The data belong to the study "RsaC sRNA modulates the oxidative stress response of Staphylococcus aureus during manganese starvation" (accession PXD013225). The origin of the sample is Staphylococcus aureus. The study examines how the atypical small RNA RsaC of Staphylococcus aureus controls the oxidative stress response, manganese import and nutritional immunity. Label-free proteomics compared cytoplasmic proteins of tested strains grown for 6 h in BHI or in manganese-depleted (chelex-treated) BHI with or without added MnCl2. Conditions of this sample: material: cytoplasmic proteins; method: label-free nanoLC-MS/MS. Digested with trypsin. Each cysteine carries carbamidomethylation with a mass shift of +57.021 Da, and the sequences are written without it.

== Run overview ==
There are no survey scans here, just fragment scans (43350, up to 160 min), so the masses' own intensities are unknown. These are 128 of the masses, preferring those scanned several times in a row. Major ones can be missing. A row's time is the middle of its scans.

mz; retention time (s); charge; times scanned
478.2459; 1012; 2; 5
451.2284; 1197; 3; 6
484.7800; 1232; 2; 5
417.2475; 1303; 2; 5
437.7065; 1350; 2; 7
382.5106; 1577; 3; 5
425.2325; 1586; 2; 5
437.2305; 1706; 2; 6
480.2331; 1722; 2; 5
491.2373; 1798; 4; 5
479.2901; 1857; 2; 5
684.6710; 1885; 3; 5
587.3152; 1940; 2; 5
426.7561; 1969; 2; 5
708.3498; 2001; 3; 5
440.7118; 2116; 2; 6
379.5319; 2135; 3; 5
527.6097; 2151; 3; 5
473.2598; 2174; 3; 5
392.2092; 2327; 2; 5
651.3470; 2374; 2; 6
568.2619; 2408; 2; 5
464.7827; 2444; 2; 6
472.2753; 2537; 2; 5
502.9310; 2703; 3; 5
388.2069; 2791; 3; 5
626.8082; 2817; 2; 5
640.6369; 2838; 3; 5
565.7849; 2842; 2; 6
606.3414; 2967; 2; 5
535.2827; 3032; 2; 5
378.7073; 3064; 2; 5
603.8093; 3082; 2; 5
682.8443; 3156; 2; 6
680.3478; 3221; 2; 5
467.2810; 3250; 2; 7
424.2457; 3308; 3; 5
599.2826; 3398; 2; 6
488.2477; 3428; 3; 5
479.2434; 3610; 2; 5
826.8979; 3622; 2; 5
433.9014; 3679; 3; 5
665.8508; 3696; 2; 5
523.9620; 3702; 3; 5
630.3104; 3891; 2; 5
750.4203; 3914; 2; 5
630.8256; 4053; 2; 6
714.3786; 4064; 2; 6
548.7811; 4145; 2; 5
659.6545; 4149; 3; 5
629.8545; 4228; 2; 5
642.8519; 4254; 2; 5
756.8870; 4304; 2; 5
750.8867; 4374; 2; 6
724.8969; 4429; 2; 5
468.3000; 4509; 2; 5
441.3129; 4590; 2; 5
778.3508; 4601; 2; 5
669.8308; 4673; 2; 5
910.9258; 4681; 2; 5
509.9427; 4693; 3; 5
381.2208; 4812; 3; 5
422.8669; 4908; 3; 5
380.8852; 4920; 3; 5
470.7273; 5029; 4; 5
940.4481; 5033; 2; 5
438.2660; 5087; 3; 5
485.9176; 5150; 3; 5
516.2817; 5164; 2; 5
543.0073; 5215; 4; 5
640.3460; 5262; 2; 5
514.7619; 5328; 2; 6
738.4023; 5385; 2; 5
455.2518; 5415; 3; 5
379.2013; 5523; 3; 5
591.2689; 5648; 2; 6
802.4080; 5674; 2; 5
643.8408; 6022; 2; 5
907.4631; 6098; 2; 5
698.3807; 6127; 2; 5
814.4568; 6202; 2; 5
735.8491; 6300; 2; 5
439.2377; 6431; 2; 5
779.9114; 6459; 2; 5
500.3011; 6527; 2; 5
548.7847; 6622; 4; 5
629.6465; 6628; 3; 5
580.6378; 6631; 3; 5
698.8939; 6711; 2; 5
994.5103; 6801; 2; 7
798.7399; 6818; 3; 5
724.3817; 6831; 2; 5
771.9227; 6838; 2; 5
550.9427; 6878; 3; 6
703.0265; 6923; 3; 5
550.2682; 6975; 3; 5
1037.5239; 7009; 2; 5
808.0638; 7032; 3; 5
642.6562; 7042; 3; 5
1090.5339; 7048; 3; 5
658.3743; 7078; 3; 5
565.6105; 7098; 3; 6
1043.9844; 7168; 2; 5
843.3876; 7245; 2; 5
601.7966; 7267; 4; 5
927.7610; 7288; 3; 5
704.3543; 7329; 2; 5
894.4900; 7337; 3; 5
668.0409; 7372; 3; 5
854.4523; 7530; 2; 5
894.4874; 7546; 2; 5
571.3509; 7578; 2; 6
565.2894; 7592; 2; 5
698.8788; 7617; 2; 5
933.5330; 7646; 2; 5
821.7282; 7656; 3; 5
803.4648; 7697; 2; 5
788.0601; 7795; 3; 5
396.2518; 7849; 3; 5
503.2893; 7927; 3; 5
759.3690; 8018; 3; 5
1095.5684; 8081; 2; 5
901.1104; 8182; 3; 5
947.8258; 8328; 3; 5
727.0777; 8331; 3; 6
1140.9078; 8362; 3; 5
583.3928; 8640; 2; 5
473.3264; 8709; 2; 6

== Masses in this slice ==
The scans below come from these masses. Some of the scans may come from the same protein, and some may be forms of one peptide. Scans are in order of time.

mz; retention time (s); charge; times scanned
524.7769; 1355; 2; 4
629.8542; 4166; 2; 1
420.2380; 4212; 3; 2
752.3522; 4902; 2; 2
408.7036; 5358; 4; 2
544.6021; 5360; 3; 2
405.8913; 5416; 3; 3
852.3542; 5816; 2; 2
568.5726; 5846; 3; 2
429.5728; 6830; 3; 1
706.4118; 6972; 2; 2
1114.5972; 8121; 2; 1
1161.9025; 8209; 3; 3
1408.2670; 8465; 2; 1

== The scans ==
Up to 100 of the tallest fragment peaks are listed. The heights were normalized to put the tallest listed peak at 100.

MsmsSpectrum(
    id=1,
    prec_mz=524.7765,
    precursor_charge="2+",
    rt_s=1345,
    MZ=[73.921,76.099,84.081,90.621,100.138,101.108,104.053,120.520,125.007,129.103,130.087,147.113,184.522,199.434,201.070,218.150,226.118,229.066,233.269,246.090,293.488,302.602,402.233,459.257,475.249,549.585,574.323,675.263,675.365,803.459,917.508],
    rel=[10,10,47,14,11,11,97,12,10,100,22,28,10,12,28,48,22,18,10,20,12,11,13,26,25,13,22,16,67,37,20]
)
Call: MNKTVQEAK [99%]
Peaks accounted for: 129.10 [y1-H2O+] | 104.05 [immonium M] | 675.37 [y6+] | 218.15 [y2+] | 84.08 [immonium K-NH3] | 803.46 [y7+] | 147.11 [y1+] | 459.26 [y8++] | 475.25 [y4+] | 574.32 [y5+] | 130.09 [y1-NH3+] | 917.51 [y8+] | 246.09 [b2+] | 229.07 [b2-NH3+] | 402.23 [y7++] | 101.11 [immonium K]

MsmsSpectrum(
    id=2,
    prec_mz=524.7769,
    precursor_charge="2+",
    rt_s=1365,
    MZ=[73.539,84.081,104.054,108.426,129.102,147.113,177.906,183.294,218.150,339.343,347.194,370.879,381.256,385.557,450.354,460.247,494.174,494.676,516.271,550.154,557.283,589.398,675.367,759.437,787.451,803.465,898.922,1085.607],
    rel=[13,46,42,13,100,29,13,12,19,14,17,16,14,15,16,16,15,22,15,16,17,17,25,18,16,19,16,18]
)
The same precursor as scan 1 and at about the same time. The peaks in common include that scan's y1+, y2+, y6+ and y7+.
Call: MNKTVQEAK [99%]
Peaks accounted for: 129.10 [y1-H2O+] | 84.08 [immonium K-NH3] | 104.05 [immonium M] | 147.11 [y1+] | 675.37 [y6+] | 803.47 [y7+] | 218.15 [y2+] | 347.19 [y3+]

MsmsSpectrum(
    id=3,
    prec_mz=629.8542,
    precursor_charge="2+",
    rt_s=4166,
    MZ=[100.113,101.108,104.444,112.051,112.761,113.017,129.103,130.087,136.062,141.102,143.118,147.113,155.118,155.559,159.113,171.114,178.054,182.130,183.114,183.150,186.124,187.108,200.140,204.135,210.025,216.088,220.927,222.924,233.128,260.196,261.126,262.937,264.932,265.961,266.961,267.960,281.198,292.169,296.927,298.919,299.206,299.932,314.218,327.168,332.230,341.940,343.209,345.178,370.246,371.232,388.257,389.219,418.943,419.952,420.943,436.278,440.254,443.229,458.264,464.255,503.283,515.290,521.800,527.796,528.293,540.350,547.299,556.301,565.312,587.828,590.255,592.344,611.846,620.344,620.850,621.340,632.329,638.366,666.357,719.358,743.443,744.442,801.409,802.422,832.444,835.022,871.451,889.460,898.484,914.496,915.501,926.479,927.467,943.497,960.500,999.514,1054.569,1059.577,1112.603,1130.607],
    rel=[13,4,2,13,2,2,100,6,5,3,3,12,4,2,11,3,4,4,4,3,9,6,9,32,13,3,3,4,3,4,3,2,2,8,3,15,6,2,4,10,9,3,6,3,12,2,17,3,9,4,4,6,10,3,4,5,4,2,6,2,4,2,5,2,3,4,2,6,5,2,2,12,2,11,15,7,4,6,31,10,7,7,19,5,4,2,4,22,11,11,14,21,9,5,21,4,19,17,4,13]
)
Call: KAVAGLSEDQLK [99%]
Peaks accounted for: 129.10 [y1-H2O+] | 889.46 [y8+] | 960.50 [y9+] | 1059.58 [y10+] | 620.85 [precursor-H2O++] | 1130.61 [y11+] | 147.11 [y1+] | 719.36 [y6+] | 200.14 [b2+] | 370.25 [b4+] | 299.21 [b3+] | 621.34 [precursor-NH3++] | 130.09 [y1-NH3+] | 281.20 [b3-H2O+] | 388.26 [y3+] | 101.11 [a1+] | 182.13 [b2-H2O+] | 832.44 [y7+] | 871.45 [b9+] | 540.35 [b6+] | 632.33 [y5+] | 371.23 [y3-NH3+] | 183.11 [b2-NH3+] | 999.51 [b10+] | 1112.60 [b11+] | 260.20 [y2+] | 503.28 [y4+]
Probably mixed in: SVRPPEPYKGK (2+), giving 187.11 [b2+] | 204.14 [y2+] | 332.23 [y3+] | 343.21 [b3+] | 592.34 [y5+] | 666.36 [b6+] | 915.50 [y8+] | 926.48 [b8+] | 1054.57 [b9+]

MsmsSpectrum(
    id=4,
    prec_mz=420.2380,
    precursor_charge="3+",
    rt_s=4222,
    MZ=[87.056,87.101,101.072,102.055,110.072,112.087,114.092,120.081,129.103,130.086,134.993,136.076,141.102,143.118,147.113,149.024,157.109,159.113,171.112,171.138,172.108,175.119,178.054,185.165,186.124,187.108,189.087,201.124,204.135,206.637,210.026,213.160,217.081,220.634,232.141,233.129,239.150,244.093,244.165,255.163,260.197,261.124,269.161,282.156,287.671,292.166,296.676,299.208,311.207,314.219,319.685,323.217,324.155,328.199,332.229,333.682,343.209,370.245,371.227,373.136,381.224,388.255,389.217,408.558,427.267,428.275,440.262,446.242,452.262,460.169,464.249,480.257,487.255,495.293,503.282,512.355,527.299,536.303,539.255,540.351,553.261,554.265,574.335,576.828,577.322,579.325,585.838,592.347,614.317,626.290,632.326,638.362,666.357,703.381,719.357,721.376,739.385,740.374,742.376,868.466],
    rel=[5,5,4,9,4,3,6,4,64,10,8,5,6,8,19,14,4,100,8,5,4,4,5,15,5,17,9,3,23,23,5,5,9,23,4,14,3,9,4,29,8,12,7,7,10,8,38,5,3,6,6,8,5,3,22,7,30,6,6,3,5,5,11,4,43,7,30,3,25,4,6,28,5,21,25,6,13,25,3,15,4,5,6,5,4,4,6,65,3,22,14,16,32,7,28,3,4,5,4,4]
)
Same neutral mass as scan 3, in a different charge state. Shared peaks include scan 3's b4+, b6+, y1+, y2+, y3+, y4+, y5+ and y6+.
Call: KAVAGLSEDQLK [99%]
Peaks accounted for: 129.10 [y1-H2O+] | 427.27 [b5+] | 719.36 [y6+] | 503.28 [y4+] | 147.11 [y1+] | 540.35 [b6+] | 632.33 [y5+] | 130.09 [y1-NH3+] | 102.06 [immonium E] | 260.20 [y2+] | 370.25 [b4+] | 371.23 [y3-NH3+] | 141.10 [b3-H2O++] | 512.36 [a6+] | 388.26 [y3+] | 299.21 [b3+] | 101.07 [immonium Q] | 614.32 [y5-H2O+]
Probably mixed in: SVRPPEPYKGK (3+), giving 187.11 [b2+] | 204.14 [y2+] | 332.23 [y3+] | 343.21 [b3+] | 440.26 [b4+] | 495.29 [y4+] | 592.35 [y5+] | 666.36 [b6+]

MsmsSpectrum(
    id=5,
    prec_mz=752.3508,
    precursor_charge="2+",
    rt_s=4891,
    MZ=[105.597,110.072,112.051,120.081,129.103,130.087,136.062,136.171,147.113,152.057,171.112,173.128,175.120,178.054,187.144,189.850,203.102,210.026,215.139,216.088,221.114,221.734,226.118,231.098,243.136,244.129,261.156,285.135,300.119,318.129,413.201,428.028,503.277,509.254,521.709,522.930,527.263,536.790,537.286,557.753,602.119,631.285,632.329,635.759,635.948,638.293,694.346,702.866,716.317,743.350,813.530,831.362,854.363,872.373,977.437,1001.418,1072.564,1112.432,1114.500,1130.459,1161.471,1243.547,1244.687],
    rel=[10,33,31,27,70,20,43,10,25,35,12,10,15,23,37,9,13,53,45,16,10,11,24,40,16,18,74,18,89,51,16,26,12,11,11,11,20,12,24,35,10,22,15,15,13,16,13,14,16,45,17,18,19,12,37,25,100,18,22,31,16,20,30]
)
Call: ELFHETDEEINK [99%]
Peaks accounted for: 261.16 [y2+] | 129.10 [y1-H2O+] | 215.14 [a2+] | 743.35 [precursor-H2O++] | 977.44 [y8+] | 557.75 [y9++] | 110.07 [immonium H] | 1130.46 [b9+] | 120.08 [immonium F] | 147.11 [y1+] | 1001.42 [b8+] | 631.29 [y10++] | 1114.50 [y9+] | 527.26 [b4+] | 1243.55 [b10+] | 130.09 [y1-NH3+] | 854.36 [b7-H2O+] | 244.13 [y2-NH3+] | 1112.43 [b9-H2O+] | 831.36 [y7-NH3+] | 243.14 [b2+] | 638.29 [b5-H2O+] | 632.33 [y5+] | 872.37 [b7+] | 503.28 [y4+] | 509.25 [b4-H2O+]

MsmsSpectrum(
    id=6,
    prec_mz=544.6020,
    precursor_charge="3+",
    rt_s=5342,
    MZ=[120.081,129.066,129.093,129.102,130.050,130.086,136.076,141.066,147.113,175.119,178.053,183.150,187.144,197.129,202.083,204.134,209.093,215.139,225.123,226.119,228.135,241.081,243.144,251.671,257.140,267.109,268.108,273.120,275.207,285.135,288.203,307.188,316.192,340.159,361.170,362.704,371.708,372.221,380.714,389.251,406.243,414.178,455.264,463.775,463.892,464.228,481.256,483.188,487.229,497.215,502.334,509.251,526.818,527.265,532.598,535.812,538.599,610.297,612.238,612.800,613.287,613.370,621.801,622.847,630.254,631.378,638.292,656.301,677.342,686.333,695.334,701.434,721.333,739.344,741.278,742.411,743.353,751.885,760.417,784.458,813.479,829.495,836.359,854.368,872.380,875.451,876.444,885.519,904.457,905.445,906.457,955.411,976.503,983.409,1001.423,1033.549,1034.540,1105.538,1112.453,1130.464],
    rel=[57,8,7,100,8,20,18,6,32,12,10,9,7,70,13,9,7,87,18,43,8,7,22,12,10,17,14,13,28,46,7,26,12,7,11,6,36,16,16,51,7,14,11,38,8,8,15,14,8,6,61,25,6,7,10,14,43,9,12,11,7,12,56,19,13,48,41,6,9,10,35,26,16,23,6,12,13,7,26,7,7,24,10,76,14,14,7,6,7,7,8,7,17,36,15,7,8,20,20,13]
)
Compared with scan 5, the neutral mass is about 128.10 Da heavier. Recurring here: that scan's b4+, b7+, b8+, b9+ and y1+. Shifted by that mass, divided by the ion's charge: that scan's y2+ to 389.25 (y3+ here), y4+ to 631.38 (y5+ here), y5+ to 760.42 (y6+ here), y8+ to 1105.54 (y9+ here), y9++ to 621.80 (y10++ here).
Call: ELFHETDEEINKK [99%]
Peaks accounted for: 129.10 [y1-H2O+] | 215.14 [a2+] | 854.37 [b7-H2O+] | 502.33 [y4+] | 120.08 [immonium F] | 621.80 [y10++] | 389.25 [y3+] | 631.38 [y5+] | 285.14 [internal FH] | 538.60 [precursor-H2O+++] | 638.29 [b5-H2O+] | 371.71 [y6-H2O++] | 983.41 [b8-H2O+] | 695.33 [y11++] | 147.11 [y1+] | 275.21 [y2+] | 307.19 [y5-H2O++] | 760.42 [y6+] | 509.25 [b4-H2O+] | 739.34 [b6-H2O+] | 243.14 [internal NK] | 1112.45 [b9-H2O+] | 130.09 [y1-NH3+] | 1105.54 [y9+] | 225.12 [b2-H2O+] | 267.11 [internal HE] | 976.50 [y8+] | 372.22 [y3-NH3+] | 380.71 [y6++] | 1001.42 [b8+] | 872.38 [b7+] | 875.45 [y7+] | 414.18 [internal FHE] | 1130.46 [b9+] | 743.35 [b12++] | 742.41 [y6-H2O+] | 251.67 [y4++] | 316.19 [y5++] | 613.37 [y5-H2O+] | 612.80 [y10-H2O++] | 257.14 [internal FH-CO] | 686.33 [y11-H2O++] | 464.23 [y11+++ 13C] | 228.14 [internal IN] | 463.89 [y11+++] | 527.27 [b4+] | 613.29 [y10-NH3++] | 751.89 [y12++] | 656.30 [b5+]

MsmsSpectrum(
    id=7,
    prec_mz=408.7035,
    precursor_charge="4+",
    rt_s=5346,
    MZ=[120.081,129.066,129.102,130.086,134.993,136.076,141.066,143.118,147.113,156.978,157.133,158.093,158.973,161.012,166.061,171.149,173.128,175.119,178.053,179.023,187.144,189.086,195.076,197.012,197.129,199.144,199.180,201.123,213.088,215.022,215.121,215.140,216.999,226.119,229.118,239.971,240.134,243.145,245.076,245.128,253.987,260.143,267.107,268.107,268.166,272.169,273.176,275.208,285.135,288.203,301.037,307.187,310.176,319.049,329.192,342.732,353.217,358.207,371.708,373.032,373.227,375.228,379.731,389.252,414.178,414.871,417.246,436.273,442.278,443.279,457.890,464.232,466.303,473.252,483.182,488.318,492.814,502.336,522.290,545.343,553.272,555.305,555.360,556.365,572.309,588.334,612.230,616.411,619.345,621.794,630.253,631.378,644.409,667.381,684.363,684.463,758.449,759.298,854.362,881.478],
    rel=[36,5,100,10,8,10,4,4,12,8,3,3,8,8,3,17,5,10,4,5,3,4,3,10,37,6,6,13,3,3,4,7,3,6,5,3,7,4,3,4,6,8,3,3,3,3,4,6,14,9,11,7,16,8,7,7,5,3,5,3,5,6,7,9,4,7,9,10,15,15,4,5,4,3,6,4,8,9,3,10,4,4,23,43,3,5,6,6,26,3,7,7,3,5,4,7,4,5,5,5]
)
The same neutral mass as scan 6, at another charge and at about the same time. Recurring here: scan 6's y1+, y2+, y3+, y4+ and y5+.
Call: ELFHETDEEINKK [99%]
Peaks accounted for: 129.10 [y1-H2O+] | 120.08 [immonium F] | 147.11 [y1+] | 130.09 [y1-NH3+] | 502.34 [y4+] | 389.25 [y3+] | 215.14 [a2+] | 307.19 [y5-H2O++] | 631.38 [y5+] | 414.87 [y10+++] | 275.21 [y2+] | 371.71 [y6-H2O++] | 854.36 [b7-H2O+] | 553.27 [y9++]

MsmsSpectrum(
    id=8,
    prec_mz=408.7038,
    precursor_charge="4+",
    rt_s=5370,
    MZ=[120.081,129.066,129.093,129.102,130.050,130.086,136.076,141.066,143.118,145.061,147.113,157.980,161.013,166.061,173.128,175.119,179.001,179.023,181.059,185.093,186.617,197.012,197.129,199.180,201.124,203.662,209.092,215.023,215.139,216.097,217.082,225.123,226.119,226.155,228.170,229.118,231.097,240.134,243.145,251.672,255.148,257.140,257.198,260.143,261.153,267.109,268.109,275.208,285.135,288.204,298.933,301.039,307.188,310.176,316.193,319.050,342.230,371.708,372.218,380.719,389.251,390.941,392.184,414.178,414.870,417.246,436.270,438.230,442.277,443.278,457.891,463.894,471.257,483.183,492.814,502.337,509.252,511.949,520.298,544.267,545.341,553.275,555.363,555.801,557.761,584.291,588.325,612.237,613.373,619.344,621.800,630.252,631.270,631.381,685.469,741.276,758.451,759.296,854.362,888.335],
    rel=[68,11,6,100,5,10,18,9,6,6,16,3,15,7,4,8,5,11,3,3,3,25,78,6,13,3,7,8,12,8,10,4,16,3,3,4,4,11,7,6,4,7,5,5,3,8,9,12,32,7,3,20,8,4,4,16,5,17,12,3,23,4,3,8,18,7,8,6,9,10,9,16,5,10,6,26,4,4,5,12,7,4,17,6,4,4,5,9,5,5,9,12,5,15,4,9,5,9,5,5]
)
Same precursor as scan 7 and at about the same time. The peaks in common include scan 7's y1+, y2+, y3+, y4+, y5+, y9++ and y10+++.
Call: ELFHETDEEINKK [99%]
Peaks accounted for: 129.10 [y1-H2O+] | 120.08 [immonium F] | 502.34 [y4+] | 389.25 [y3+] | 414.87 [y10+++] | 371.71 [y6-H2O++] | 147.11 [y1+] | 463.89 [y11+++] | 631.38 [y5+] | 215.14 [a2+] | 544.27 [y9-H2O++] | 275.21 [y2+] | 130.09 [y1-NH3+] | 483.18 [internal HETD] | 621.80 [y10++] | 307.19 [y5-H2O++] | 414.18 [internal FHE] | 438.23 [y7++] | 251.67 [y4++] | 257.20 [y2-H2O+] | 854.36 [b7-H2O+] | 613.37 [y5-H2O+] | 316.19 [y5++] | 225.12 [b2-H2O+] | 509.25 [b4-H2O+] | 553.28 [y9++] | 186.62 [y3-NH3++] | 380.72 [y6++]

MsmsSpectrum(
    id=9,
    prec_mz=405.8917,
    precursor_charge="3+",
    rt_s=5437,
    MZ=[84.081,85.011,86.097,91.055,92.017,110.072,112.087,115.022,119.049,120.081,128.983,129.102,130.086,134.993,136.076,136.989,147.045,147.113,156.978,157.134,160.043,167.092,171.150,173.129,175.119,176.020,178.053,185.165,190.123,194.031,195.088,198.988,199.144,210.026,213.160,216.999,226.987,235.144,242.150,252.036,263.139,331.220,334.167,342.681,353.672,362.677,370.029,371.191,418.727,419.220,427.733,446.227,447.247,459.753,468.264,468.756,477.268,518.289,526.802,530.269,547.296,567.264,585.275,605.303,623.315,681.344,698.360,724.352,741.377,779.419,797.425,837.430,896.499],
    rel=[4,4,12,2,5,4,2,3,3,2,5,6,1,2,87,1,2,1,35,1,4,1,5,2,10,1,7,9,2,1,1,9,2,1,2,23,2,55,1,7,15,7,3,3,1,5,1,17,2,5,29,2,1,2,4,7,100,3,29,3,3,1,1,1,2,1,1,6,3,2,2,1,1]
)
Call: YVVIGHSERR [99%]
Peaks accounted for: 477.27 [y8++] | 136.08 [immonium Y] | 235.14 [a2+] | 427.73 [y7++] | 526.80 [y9++] | 371.19 [y6++] | 263.14 [b2+] | 86.10 [immonium L/I] | 175.12 [y1+] | 185.17 [internal VI-CO] | 331.22 [y2+] | 468.76 [y8-NH3++] | 724.35 [y6-NH3+] | 362.68 [y6-NH3++] | 171.15 [internal VV-CO] | 419.22 [y7-NH3++] | 468.26 [y8-H2O++] | 110.07 [immonium H] | 342.68 [y5++] | 530.27 [y4-NH3+] | 741.38 [y6+] | 518.29 [y9-NH3++] | 334.17 [y5-NH3++] | 547.30 [y4+] | 112.09 [immonium R-NH3] | 199.14 [internal VV] | 213.16 [internal VI] | 418.73 [y7-H2O++] | 195.09 [internal GH] | 837.43 [y7-NH3+] | 167.09 [internal GH-CO]

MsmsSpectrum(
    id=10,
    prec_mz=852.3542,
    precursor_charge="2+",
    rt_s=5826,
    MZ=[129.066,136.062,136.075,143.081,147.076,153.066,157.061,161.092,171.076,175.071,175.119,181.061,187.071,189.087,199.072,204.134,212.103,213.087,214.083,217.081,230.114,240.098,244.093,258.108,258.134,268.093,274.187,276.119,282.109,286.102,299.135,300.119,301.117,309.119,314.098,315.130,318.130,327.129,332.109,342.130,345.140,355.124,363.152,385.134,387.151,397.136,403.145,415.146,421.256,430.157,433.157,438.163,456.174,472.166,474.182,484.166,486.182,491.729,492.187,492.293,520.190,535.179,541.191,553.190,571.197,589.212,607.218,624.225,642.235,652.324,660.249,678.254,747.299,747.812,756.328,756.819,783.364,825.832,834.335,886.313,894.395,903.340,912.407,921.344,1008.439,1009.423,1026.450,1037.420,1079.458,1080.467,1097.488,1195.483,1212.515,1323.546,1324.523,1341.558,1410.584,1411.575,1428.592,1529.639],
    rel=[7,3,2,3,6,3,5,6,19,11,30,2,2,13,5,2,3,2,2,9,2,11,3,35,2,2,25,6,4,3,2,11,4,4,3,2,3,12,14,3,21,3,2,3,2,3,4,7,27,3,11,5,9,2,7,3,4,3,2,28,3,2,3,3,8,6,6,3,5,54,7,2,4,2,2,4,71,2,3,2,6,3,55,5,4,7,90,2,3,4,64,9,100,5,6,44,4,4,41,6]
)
Call: SSTSEDANEMCAFVR [99%]
Peaks accounted for: 1212.52 [y10+] | 1026.45 [y8+] | 783.36 [y6+] | 1097.49 [y9+] | 912.41 [y7+] | 652.32 [y5+] | 1341.56 [y11+] | 1428.59 [y12+] | 258.11 [b3-H2O+] | 175.12 [y1+] | 492.29 [y4+] | 421.26 [y3+] | 274.19 [y2+] | 345.14 [b4-H2O+] | 171.08 [internal ST-H2O] | 332.11 [internal SED] | 189.09 [internal ST] | 300.12 [internal TSE-H2O] | 175.07 [b2+] | 433.16 [internal TSED] | 217.08 [internal SE] | 1195.48 [y10-NH3+] | 474.18 [b5-H2O+] | 1009.42 [y8-NH3+] | 660.25 [b7-H2O+] | 1529.64 [y13+] | 607.22 [b6+] | 161.09 [internal ST-CO] | 894.40 [y7-H2O+] | 1324.52 [y11-NH3+] | 589.21 [b6-H2O+] | 276.12 [b3+] | 147.08 [a2+] | 157.06 [b2-H2O+] | 1323.55 [y11-H2O+] | 921.34 [b9+] | 199.07 [internal SE-H2O] | 1411.58 [y12-NH3+] | 1080.47 [y9-NH3+] | 403.15 [internal SEDA] | 1008.44 [y8-H2O+] | 1410.58 [y12-H2O+] | 301.12 [internal DAN] | 318.13 [internal TSE] | 314.10 [internal SED-H2O] | 244.09 [internal NE] | 430.16 [internal EDAN] | 903.34 [b9-H2O+] | 678.25 [b7+] | 187.07 [internal DA] | 315.13 [internal ANE] | 363.15 [b4+]

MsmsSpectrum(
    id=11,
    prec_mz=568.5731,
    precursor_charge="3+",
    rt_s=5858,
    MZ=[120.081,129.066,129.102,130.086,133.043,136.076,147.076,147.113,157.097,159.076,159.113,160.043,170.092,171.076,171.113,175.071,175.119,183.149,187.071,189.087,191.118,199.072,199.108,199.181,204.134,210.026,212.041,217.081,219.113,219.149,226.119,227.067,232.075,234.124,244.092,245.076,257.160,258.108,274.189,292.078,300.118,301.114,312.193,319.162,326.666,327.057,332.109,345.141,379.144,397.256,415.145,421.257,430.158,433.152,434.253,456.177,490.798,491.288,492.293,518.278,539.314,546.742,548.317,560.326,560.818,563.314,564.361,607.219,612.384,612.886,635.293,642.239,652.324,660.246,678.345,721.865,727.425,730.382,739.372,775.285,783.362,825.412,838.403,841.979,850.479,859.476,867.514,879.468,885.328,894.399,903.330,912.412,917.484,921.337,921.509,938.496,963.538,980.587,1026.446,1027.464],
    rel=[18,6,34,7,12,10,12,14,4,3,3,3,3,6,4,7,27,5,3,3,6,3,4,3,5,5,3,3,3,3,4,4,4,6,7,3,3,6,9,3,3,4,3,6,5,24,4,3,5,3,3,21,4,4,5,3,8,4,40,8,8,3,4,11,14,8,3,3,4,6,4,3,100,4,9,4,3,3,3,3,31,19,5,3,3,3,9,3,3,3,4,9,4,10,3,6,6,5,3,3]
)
The same neutral mass as scan 10, in a different charge state. The peaks in common include scan 10's y1+, y2+, y3+, y4+, y5+, y6+, y7+ and y8+.
Call: SSTSEDANEMCAFVR [99%]
Peaks accounted for: 652.32 [y5+] | 492.29 [y4+] | 783.36 [y6+] | 175.12 [y1+] | 421.26 [y3+] | 120.08 [immonium F] | 147.08 [a2+] | 133.04 [immonium C(cam)] | 921.34 [b9+] | 912.41 [y7+] | 274.19 [y2+] | 175.07 [b2+] | 244.09 [internal NE] | 171.08 [internal ST-H2O] | 258.11 [b3-H2O+] | 191.12 [internal AF-CO] | 326.67 [y5++] | 379.14 [internal CAF] | 635.29 [y5-NH3+] | 660.25 [b7-H2O+] | 332.11 [internal SED] | 430.16 [internal EDAN] | 301.11 [internal DAN] | 227.07 [internal ED-H2O] | 232.08 [internal CA] | 903.33 [b9-H2O+] | 217.08 [internal SE] | 345.14 [b4-H2O+] | 257.16 [y2-NH3+] | 245.08 [internal ED] | 189.09 [internal ST] | 199.07 [internal SE-H2O] | 894.40 [y7-H2O+] | 607.22 [b6+] | 219.11 [internal AF] | 1026.45 [y8+] | 159.08 [internal DA-CO] | 187.07 [internal DA] | 775.29 [b8-NH3+] | 292.08 [internal MC]

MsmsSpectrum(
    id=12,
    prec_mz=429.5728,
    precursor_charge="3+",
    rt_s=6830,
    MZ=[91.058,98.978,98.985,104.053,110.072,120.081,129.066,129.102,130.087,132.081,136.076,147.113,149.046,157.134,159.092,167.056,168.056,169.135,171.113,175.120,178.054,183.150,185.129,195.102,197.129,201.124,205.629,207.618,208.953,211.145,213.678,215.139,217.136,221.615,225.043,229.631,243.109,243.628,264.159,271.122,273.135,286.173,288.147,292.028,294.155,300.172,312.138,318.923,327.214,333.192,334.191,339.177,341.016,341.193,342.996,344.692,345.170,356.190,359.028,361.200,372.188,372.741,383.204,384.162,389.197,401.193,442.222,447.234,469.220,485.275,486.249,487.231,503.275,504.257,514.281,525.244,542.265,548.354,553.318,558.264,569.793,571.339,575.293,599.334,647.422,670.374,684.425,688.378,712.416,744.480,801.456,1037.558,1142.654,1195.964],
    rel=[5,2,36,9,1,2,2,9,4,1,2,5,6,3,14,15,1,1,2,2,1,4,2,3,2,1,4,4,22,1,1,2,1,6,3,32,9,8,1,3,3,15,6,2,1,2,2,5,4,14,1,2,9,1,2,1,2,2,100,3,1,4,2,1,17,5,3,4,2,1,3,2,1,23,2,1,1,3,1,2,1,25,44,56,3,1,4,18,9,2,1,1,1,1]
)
Call: MRTPIIAGNWK [99%]
Peaks accounted for: 599.33 [b5+] | 575.29 [y5+] | 571.34 [a5+] | 504.26 [y4+] | 688.38 [y6+] | 389.20 [b3+] | 159.09 [immonium W] | 333.19 [y2+] | 712.42 [b6+] | 104.05 [immonium M] | 243.11 [internal AGN] | 129.10 [y1-H2O+] | 243.63 [b4++] | 288.15 [b2+] | 147.11 [y1+] | 447.23 [y3+] | 684.43 [a6+] | 130.09 [y1-NH3+] | 486.25 [b4+] | 271.12 [b2-NH3+] | 361.20 [a3+] | 195.10 [b3++] | 487.23 [y4-NH3+] | 469.22 [b4-NH3+] | 558.26 [y5-NH3+] | 300.17 [b5++] | 356.19 [internal IAGN] | 344.69 [y6++] | 801.46 [y7+]

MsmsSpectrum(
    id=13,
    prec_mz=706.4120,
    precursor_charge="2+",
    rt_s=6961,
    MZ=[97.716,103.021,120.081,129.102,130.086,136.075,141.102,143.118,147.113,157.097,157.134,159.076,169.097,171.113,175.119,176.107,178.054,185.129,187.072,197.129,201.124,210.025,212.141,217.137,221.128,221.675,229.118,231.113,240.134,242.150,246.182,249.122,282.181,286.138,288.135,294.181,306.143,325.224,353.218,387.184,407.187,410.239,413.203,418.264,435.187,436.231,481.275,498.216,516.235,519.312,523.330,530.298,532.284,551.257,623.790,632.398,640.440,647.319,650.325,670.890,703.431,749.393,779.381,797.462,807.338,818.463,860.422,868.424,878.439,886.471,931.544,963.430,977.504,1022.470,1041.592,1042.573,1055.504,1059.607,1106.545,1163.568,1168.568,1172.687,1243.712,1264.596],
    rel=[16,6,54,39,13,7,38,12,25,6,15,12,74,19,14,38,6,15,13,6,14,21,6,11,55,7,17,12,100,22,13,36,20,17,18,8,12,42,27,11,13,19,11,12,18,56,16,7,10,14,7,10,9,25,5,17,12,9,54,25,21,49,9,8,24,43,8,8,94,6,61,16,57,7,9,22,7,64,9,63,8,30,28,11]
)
Call: APAIQLDALTTAVK [99%]
Peaks accounted for: 240.13 [b3+] | 169.10 [b2+] | 1059.61 [y10+] | 931.54 [y9+] | 818.46 [y8+] | 325.22 [a4+] | 129.10 [y1-H2O+] | 141.10 [a2+] | 1172.69 [y11+] | 1243.71 [y12+] | 353.22 [b4+] | 147.11 [y1+] | 670.89 [y13++] | 1042.57 [y10-NH3+] | 703.43 [y7+] | 282.18 [internal PAI] | 410.24 [internal PAIQ] | 632.40 [y6+] | 481.28 [b5+] | 519.31 [y5+] | 246.18 [y2+] | 130.09 [y1-NH3+] | 418.26 [y4+] | 530.30 [y10++] | 1041.59 [y10-H2O+] | 212.14 [a3+]

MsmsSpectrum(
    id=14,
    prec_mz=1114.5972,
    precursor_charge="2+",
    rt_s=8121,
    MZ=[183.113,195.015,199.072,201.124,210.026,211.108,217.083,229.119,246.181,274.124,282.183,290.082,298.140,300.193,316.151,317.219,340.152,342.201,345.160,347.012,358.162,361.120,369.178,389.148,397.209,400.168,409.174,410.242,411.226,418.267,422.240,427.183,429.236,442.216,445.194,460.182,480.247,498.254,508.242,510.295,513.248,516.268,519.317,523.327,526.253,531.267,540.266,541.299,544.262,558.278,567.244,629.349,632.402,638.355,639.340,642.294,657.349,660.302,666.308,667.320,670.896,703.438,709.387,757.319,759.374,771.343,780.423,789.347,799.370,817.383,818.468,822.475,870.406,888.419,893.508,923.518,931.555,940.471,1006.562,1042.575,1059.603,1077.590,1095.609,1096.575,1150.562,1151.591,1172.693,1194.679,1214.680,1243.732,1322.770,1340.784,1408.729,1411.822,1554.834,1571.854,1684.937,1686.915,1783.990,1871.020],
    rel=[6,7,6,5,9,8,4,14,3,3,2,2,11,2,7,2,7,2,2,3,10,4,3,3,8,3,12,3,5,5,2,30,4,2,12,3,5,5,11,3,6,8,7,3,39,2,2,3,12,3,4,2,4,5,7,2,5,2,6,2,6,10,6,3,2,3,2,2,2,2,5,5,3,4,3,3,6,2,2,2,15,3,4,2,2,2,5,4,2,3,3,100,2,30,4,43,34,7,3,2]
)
Compared with scan 13, this peptide measures about 816.37 Da heavier. Recurring here: scan 13's y6+, y7+, y8+, y9+, y10+, y11+, y12+ and y13++.
Call: EVESVICAPAIQLDALTTAVK [99%]
Peaks accounted for: 1340.78 [y13+] | 1571.85 [y15+] | 526.25 [b5-H2O+] | 1684.94 [y16+] | 1411.82 [y14+] | 427.18 [b4-H2O+] | 1059.60 [y10+] | 229.12 [b2+] | 544.26 [b5+] | 445.19 [b4+] | 298.14 [internal VES-H2O] | 703.44 [y7+] | 358.16 [b3+] | 211.11 [b2-H2O+] | 516.27 [a5+] | 340.15 [b3-H2O+] | 519.32 [y5+] | 316.15 [internal VES] | 639.34 [b6-H2O+] | 931.56 [y9+] | 199.07 [internal ES-H2O] | 670.90 [y13++] | 818.47 [y8+] | 201.12 [a2+] | 657.35 [b6+] | 1172.69 [y11+] | 638.36 [internal PAIQLD] | 418.27 [y4+] | 217.08 [internal ES] | 429.24 [internal ESVI] | 1554.83 [y15-NH3+] | 632.40 [y6+] | 888.42 [b8+] | 274.12 [internal IC] | 400.17 [internal CAPA] | 1783.99 [y17+] | 246.18 [y2+] | 1243.73 [y12+] | 1322.77 [y13-H2O+] | 410.24 [internal PAIQ] | 870.41 [b8-H2O+] | 523.33 [internal PAIQL] | 817.38 [b7+] | 317.22 [y3+] | 345.16 [internal ICA] | 1151.59 [b11-H2O+] | 282.18 [internal PAI] | 799.37 [b7-H2O+] | 1871.02 [y18+] | 1042.58 [y10-NH3+] | 629.35 [a6+] | 300.19 [y3-NH3+] | 442.22 [internal ICAP]

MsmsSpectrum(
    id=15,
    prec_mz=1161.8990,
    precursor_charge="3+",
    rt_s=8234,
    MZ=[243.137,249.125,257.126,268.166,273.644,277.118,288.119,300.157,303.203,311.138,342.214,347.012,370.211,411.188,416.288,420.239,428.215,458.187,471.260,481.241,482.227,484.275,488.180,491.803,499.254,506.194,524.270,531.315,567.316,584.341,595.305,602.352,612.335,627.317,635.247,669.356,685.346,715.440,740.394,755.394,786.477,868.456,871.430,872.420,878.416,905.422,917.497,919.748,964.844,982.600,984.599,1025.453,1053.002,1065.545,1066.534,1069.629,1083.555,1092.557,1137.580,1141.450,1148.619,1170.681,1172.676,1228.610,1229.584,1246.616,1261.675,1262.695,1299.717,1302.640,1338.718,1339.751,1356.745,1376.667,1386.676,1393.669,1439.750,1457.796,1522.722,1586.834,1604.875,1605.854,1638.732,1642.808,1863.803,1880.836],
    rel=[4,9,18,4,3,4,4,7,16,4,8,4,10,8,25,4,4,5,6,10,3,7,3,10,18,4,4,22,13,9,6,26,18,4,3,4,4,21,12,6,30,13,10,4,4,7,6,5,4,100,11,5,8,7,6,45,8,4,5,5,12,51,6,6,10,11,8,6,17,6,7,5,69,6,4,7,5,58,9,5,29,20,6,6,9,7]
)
Call: AQGLEIGAQNTYFEDNGAFTGETSPVALADLGVK [99%]
Peaks accounted for: 982.60 [y10+] | 1356.75 [y14+] | 1457.80 [y15+] | 1170.68 [y12+] | 1069.63 [y11+] | 786.48 [y8+] | 1604.88 [y16+] | 602.35 [y6+] | 416.29 [y4+] | 531.32 [y5+] | 715.44 [y7+] | 612.34 [b6+] | 257.13 [b3+] | 499.25 [b5+] | 1299.72 [y13+] | 303.20 [y3+] | 567.32 [internal PVALAD] | 868.46 [b9+] | 740.39 [b8+] | 1246.62 [b12+] | 481.24 [b5-H2O+] | 491.80 [y10++] | 1229.58 [b12-NH3+] | 370.21 [b4+] | 249.13 [internal FT] | 584.34 [y6-H2O+] | 1522.72 [b14+] | 1083.56 [b11+] | 342.21 [a4+] | 300.16 [internal GLE] | 1065.55 [b11-H2O+] | 1338.72 [y14-H2O+] | 1393.67 [b13+] | 1066.53 [b11-NH3+] | 1642.81 [y32++] | 595.31 [b6-NH3+] | 1228.61 [b12-H2O+] | 471.26 [a5+] | 1376.67 [b13-NH3+] | 1586.83 [y16-H2O+] | 243.14 [internal LE] | 428.22 [internal QGLE] | 669.36 [b7+] | 311.14 [internal YF] | 277.12 [internal FE] | 506.19 [internal FEDN] | 268.17 [internal PVA] | 288.12 [internal TGE] | 482.23 [b5-NH3+]

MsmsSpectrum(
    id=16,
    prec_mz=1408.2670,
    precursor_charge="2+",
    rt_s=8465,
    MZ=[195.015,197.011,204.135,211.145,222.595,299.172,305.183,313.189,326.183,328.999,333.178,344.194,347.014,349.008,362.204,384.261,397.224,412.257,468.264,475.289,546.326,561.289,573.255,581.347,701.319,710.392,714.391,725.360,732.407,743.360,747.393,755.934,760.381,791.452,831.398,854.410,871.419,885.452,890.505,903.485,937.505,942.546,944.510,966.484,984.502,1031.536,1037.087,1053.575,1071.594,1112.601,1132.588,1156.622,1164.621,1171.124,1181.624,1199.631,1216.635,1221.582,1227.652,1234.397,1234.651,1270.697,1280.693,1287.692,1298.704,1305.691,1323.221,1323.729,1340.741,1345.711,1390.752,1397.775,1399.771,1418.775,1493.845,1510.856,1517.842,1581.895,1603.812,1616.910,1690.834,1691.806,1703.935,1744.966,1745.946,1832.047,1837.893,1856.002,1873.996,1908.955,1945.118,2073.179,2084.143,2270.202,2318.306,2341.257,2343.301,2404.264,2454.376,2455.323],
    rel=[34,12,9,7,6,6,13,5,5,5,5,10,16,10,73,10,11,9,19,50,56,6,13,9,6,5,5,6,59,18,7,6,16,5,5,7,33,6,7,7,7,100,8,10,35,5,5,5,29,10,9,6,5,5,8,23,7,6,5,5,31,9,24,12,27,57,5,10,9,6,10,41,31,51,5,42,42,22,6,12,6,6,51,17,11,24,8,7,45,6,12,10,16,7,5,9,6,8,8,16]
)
Call: AVAGLSEDQLKSVVIAYEPIWAIGTGK [99%]
Peaks accounted for: 942.55 [y9+] | 362.20 [y4+] | 732.41 [y7+] | 1305.69 [y12+] | 546.33 [y6+] | 1418.78 [y13+] | 1703.94 [y16+] | 475.29 [y5+] | 1874.00 [b18+] | 1517.84 [y14+] | 1510.86 [b15+] | 1397.78 [b14+] | 984.50 [b10+] | 871.42 [b9+] | 1399.77 [precursor-NH3++] | 1234.65 [y11+] | 1071.59 [y10+] | 1298.70 [b13+] | 1280.69 [b13-H2O+] | 1832.05 [y17+] | 1199.63 [b12+] | 1581.90 [b16+] | 468.26 [internal PIWA] | 743.36 [b8+] | 1744.97 [b17+] | 2084.14 [b20+] | 305.18 [y3+] | 1616.91 [y15+] | 1945.12 [y18+] | 1287.69 [y24++] | 397.22 [internal PIW] | 2073.18 [y19+] | 966.48 [b10-H2O+] | 344.19 [y4-H2O+] | 1323.73 [y25++ 13C] | 1112.60 [b11+] | 384.26 [a5+] | 1270.70 [a13+] | 412.26 [b5+] | 2341.26 [b22+] | 581.35 [internal PIWAI] | 204.14 [y2+] | 2404.26 [y22+] | 1181.62 [b12-H2O+] | 1216.64 [y11-H2O+] | 1856.00 [b18-H2O+] | 2270.20 [b21+] | 937.51 [b18++] | 211.15 [internal PI] | 299.17 [b4+] | 725.36 [b8-H2O+] | 755.93 [b15++] | 1037.09 [y19++] | 1323.22 [y25++] | 1171.12 [b22++] | 791.45 [b16++] | 714.39 [y7-H2O+] | 1493.85 [b15-NH3+] | 1053.58 [y10-H2O+]

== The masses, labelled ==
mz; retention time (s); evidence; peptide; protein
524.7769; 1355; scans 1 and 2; MNKTVQEAK; tpiA
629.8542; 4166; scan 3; KAVAGLSEDQLK; tpiA
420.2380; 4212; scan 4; KAVAGLSEDQLK; tpiA
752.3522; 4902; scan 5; ELFHETDEEINK; tpiA
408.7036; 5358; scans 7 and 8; ELFHETDEEINKK; tpiA
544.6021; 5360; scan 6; ELFHETDEEINKK; tpiA
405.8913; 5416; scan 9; YVVIGHSERR; tpiA
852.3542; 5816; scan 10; SSTSEDANEMCAFVR; tpiA
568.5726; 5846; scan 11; SSTSEDANEMCAFVR; tpiA
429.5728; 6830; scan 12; MRTPIIAGNWK; tpiA
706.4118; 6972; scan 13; APAIQLDALTTAVK; tpiA
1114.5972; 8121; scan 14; EVESVICAPAIQLDALTTAVK; tpiA
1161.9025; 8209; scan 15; AQGLEIGAQNTYFEDNGAFTGETSPVALADLGVK; tpiA
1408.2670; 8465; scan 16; AVAGLSEDQLKSVVIAYEPIWAIGTGK; tpiA

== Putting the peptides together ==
- Scans 1, 2, 3, 4, 5, 6, 7, 8, 9, 10, 11, 12, 13, 14, 15 and 16: 11 peptides of Triosephosphate isomerase (tpiA, P68823). These scans cover residues 1-20, 34-54, 58-114 and 151-193 of its 253 residues.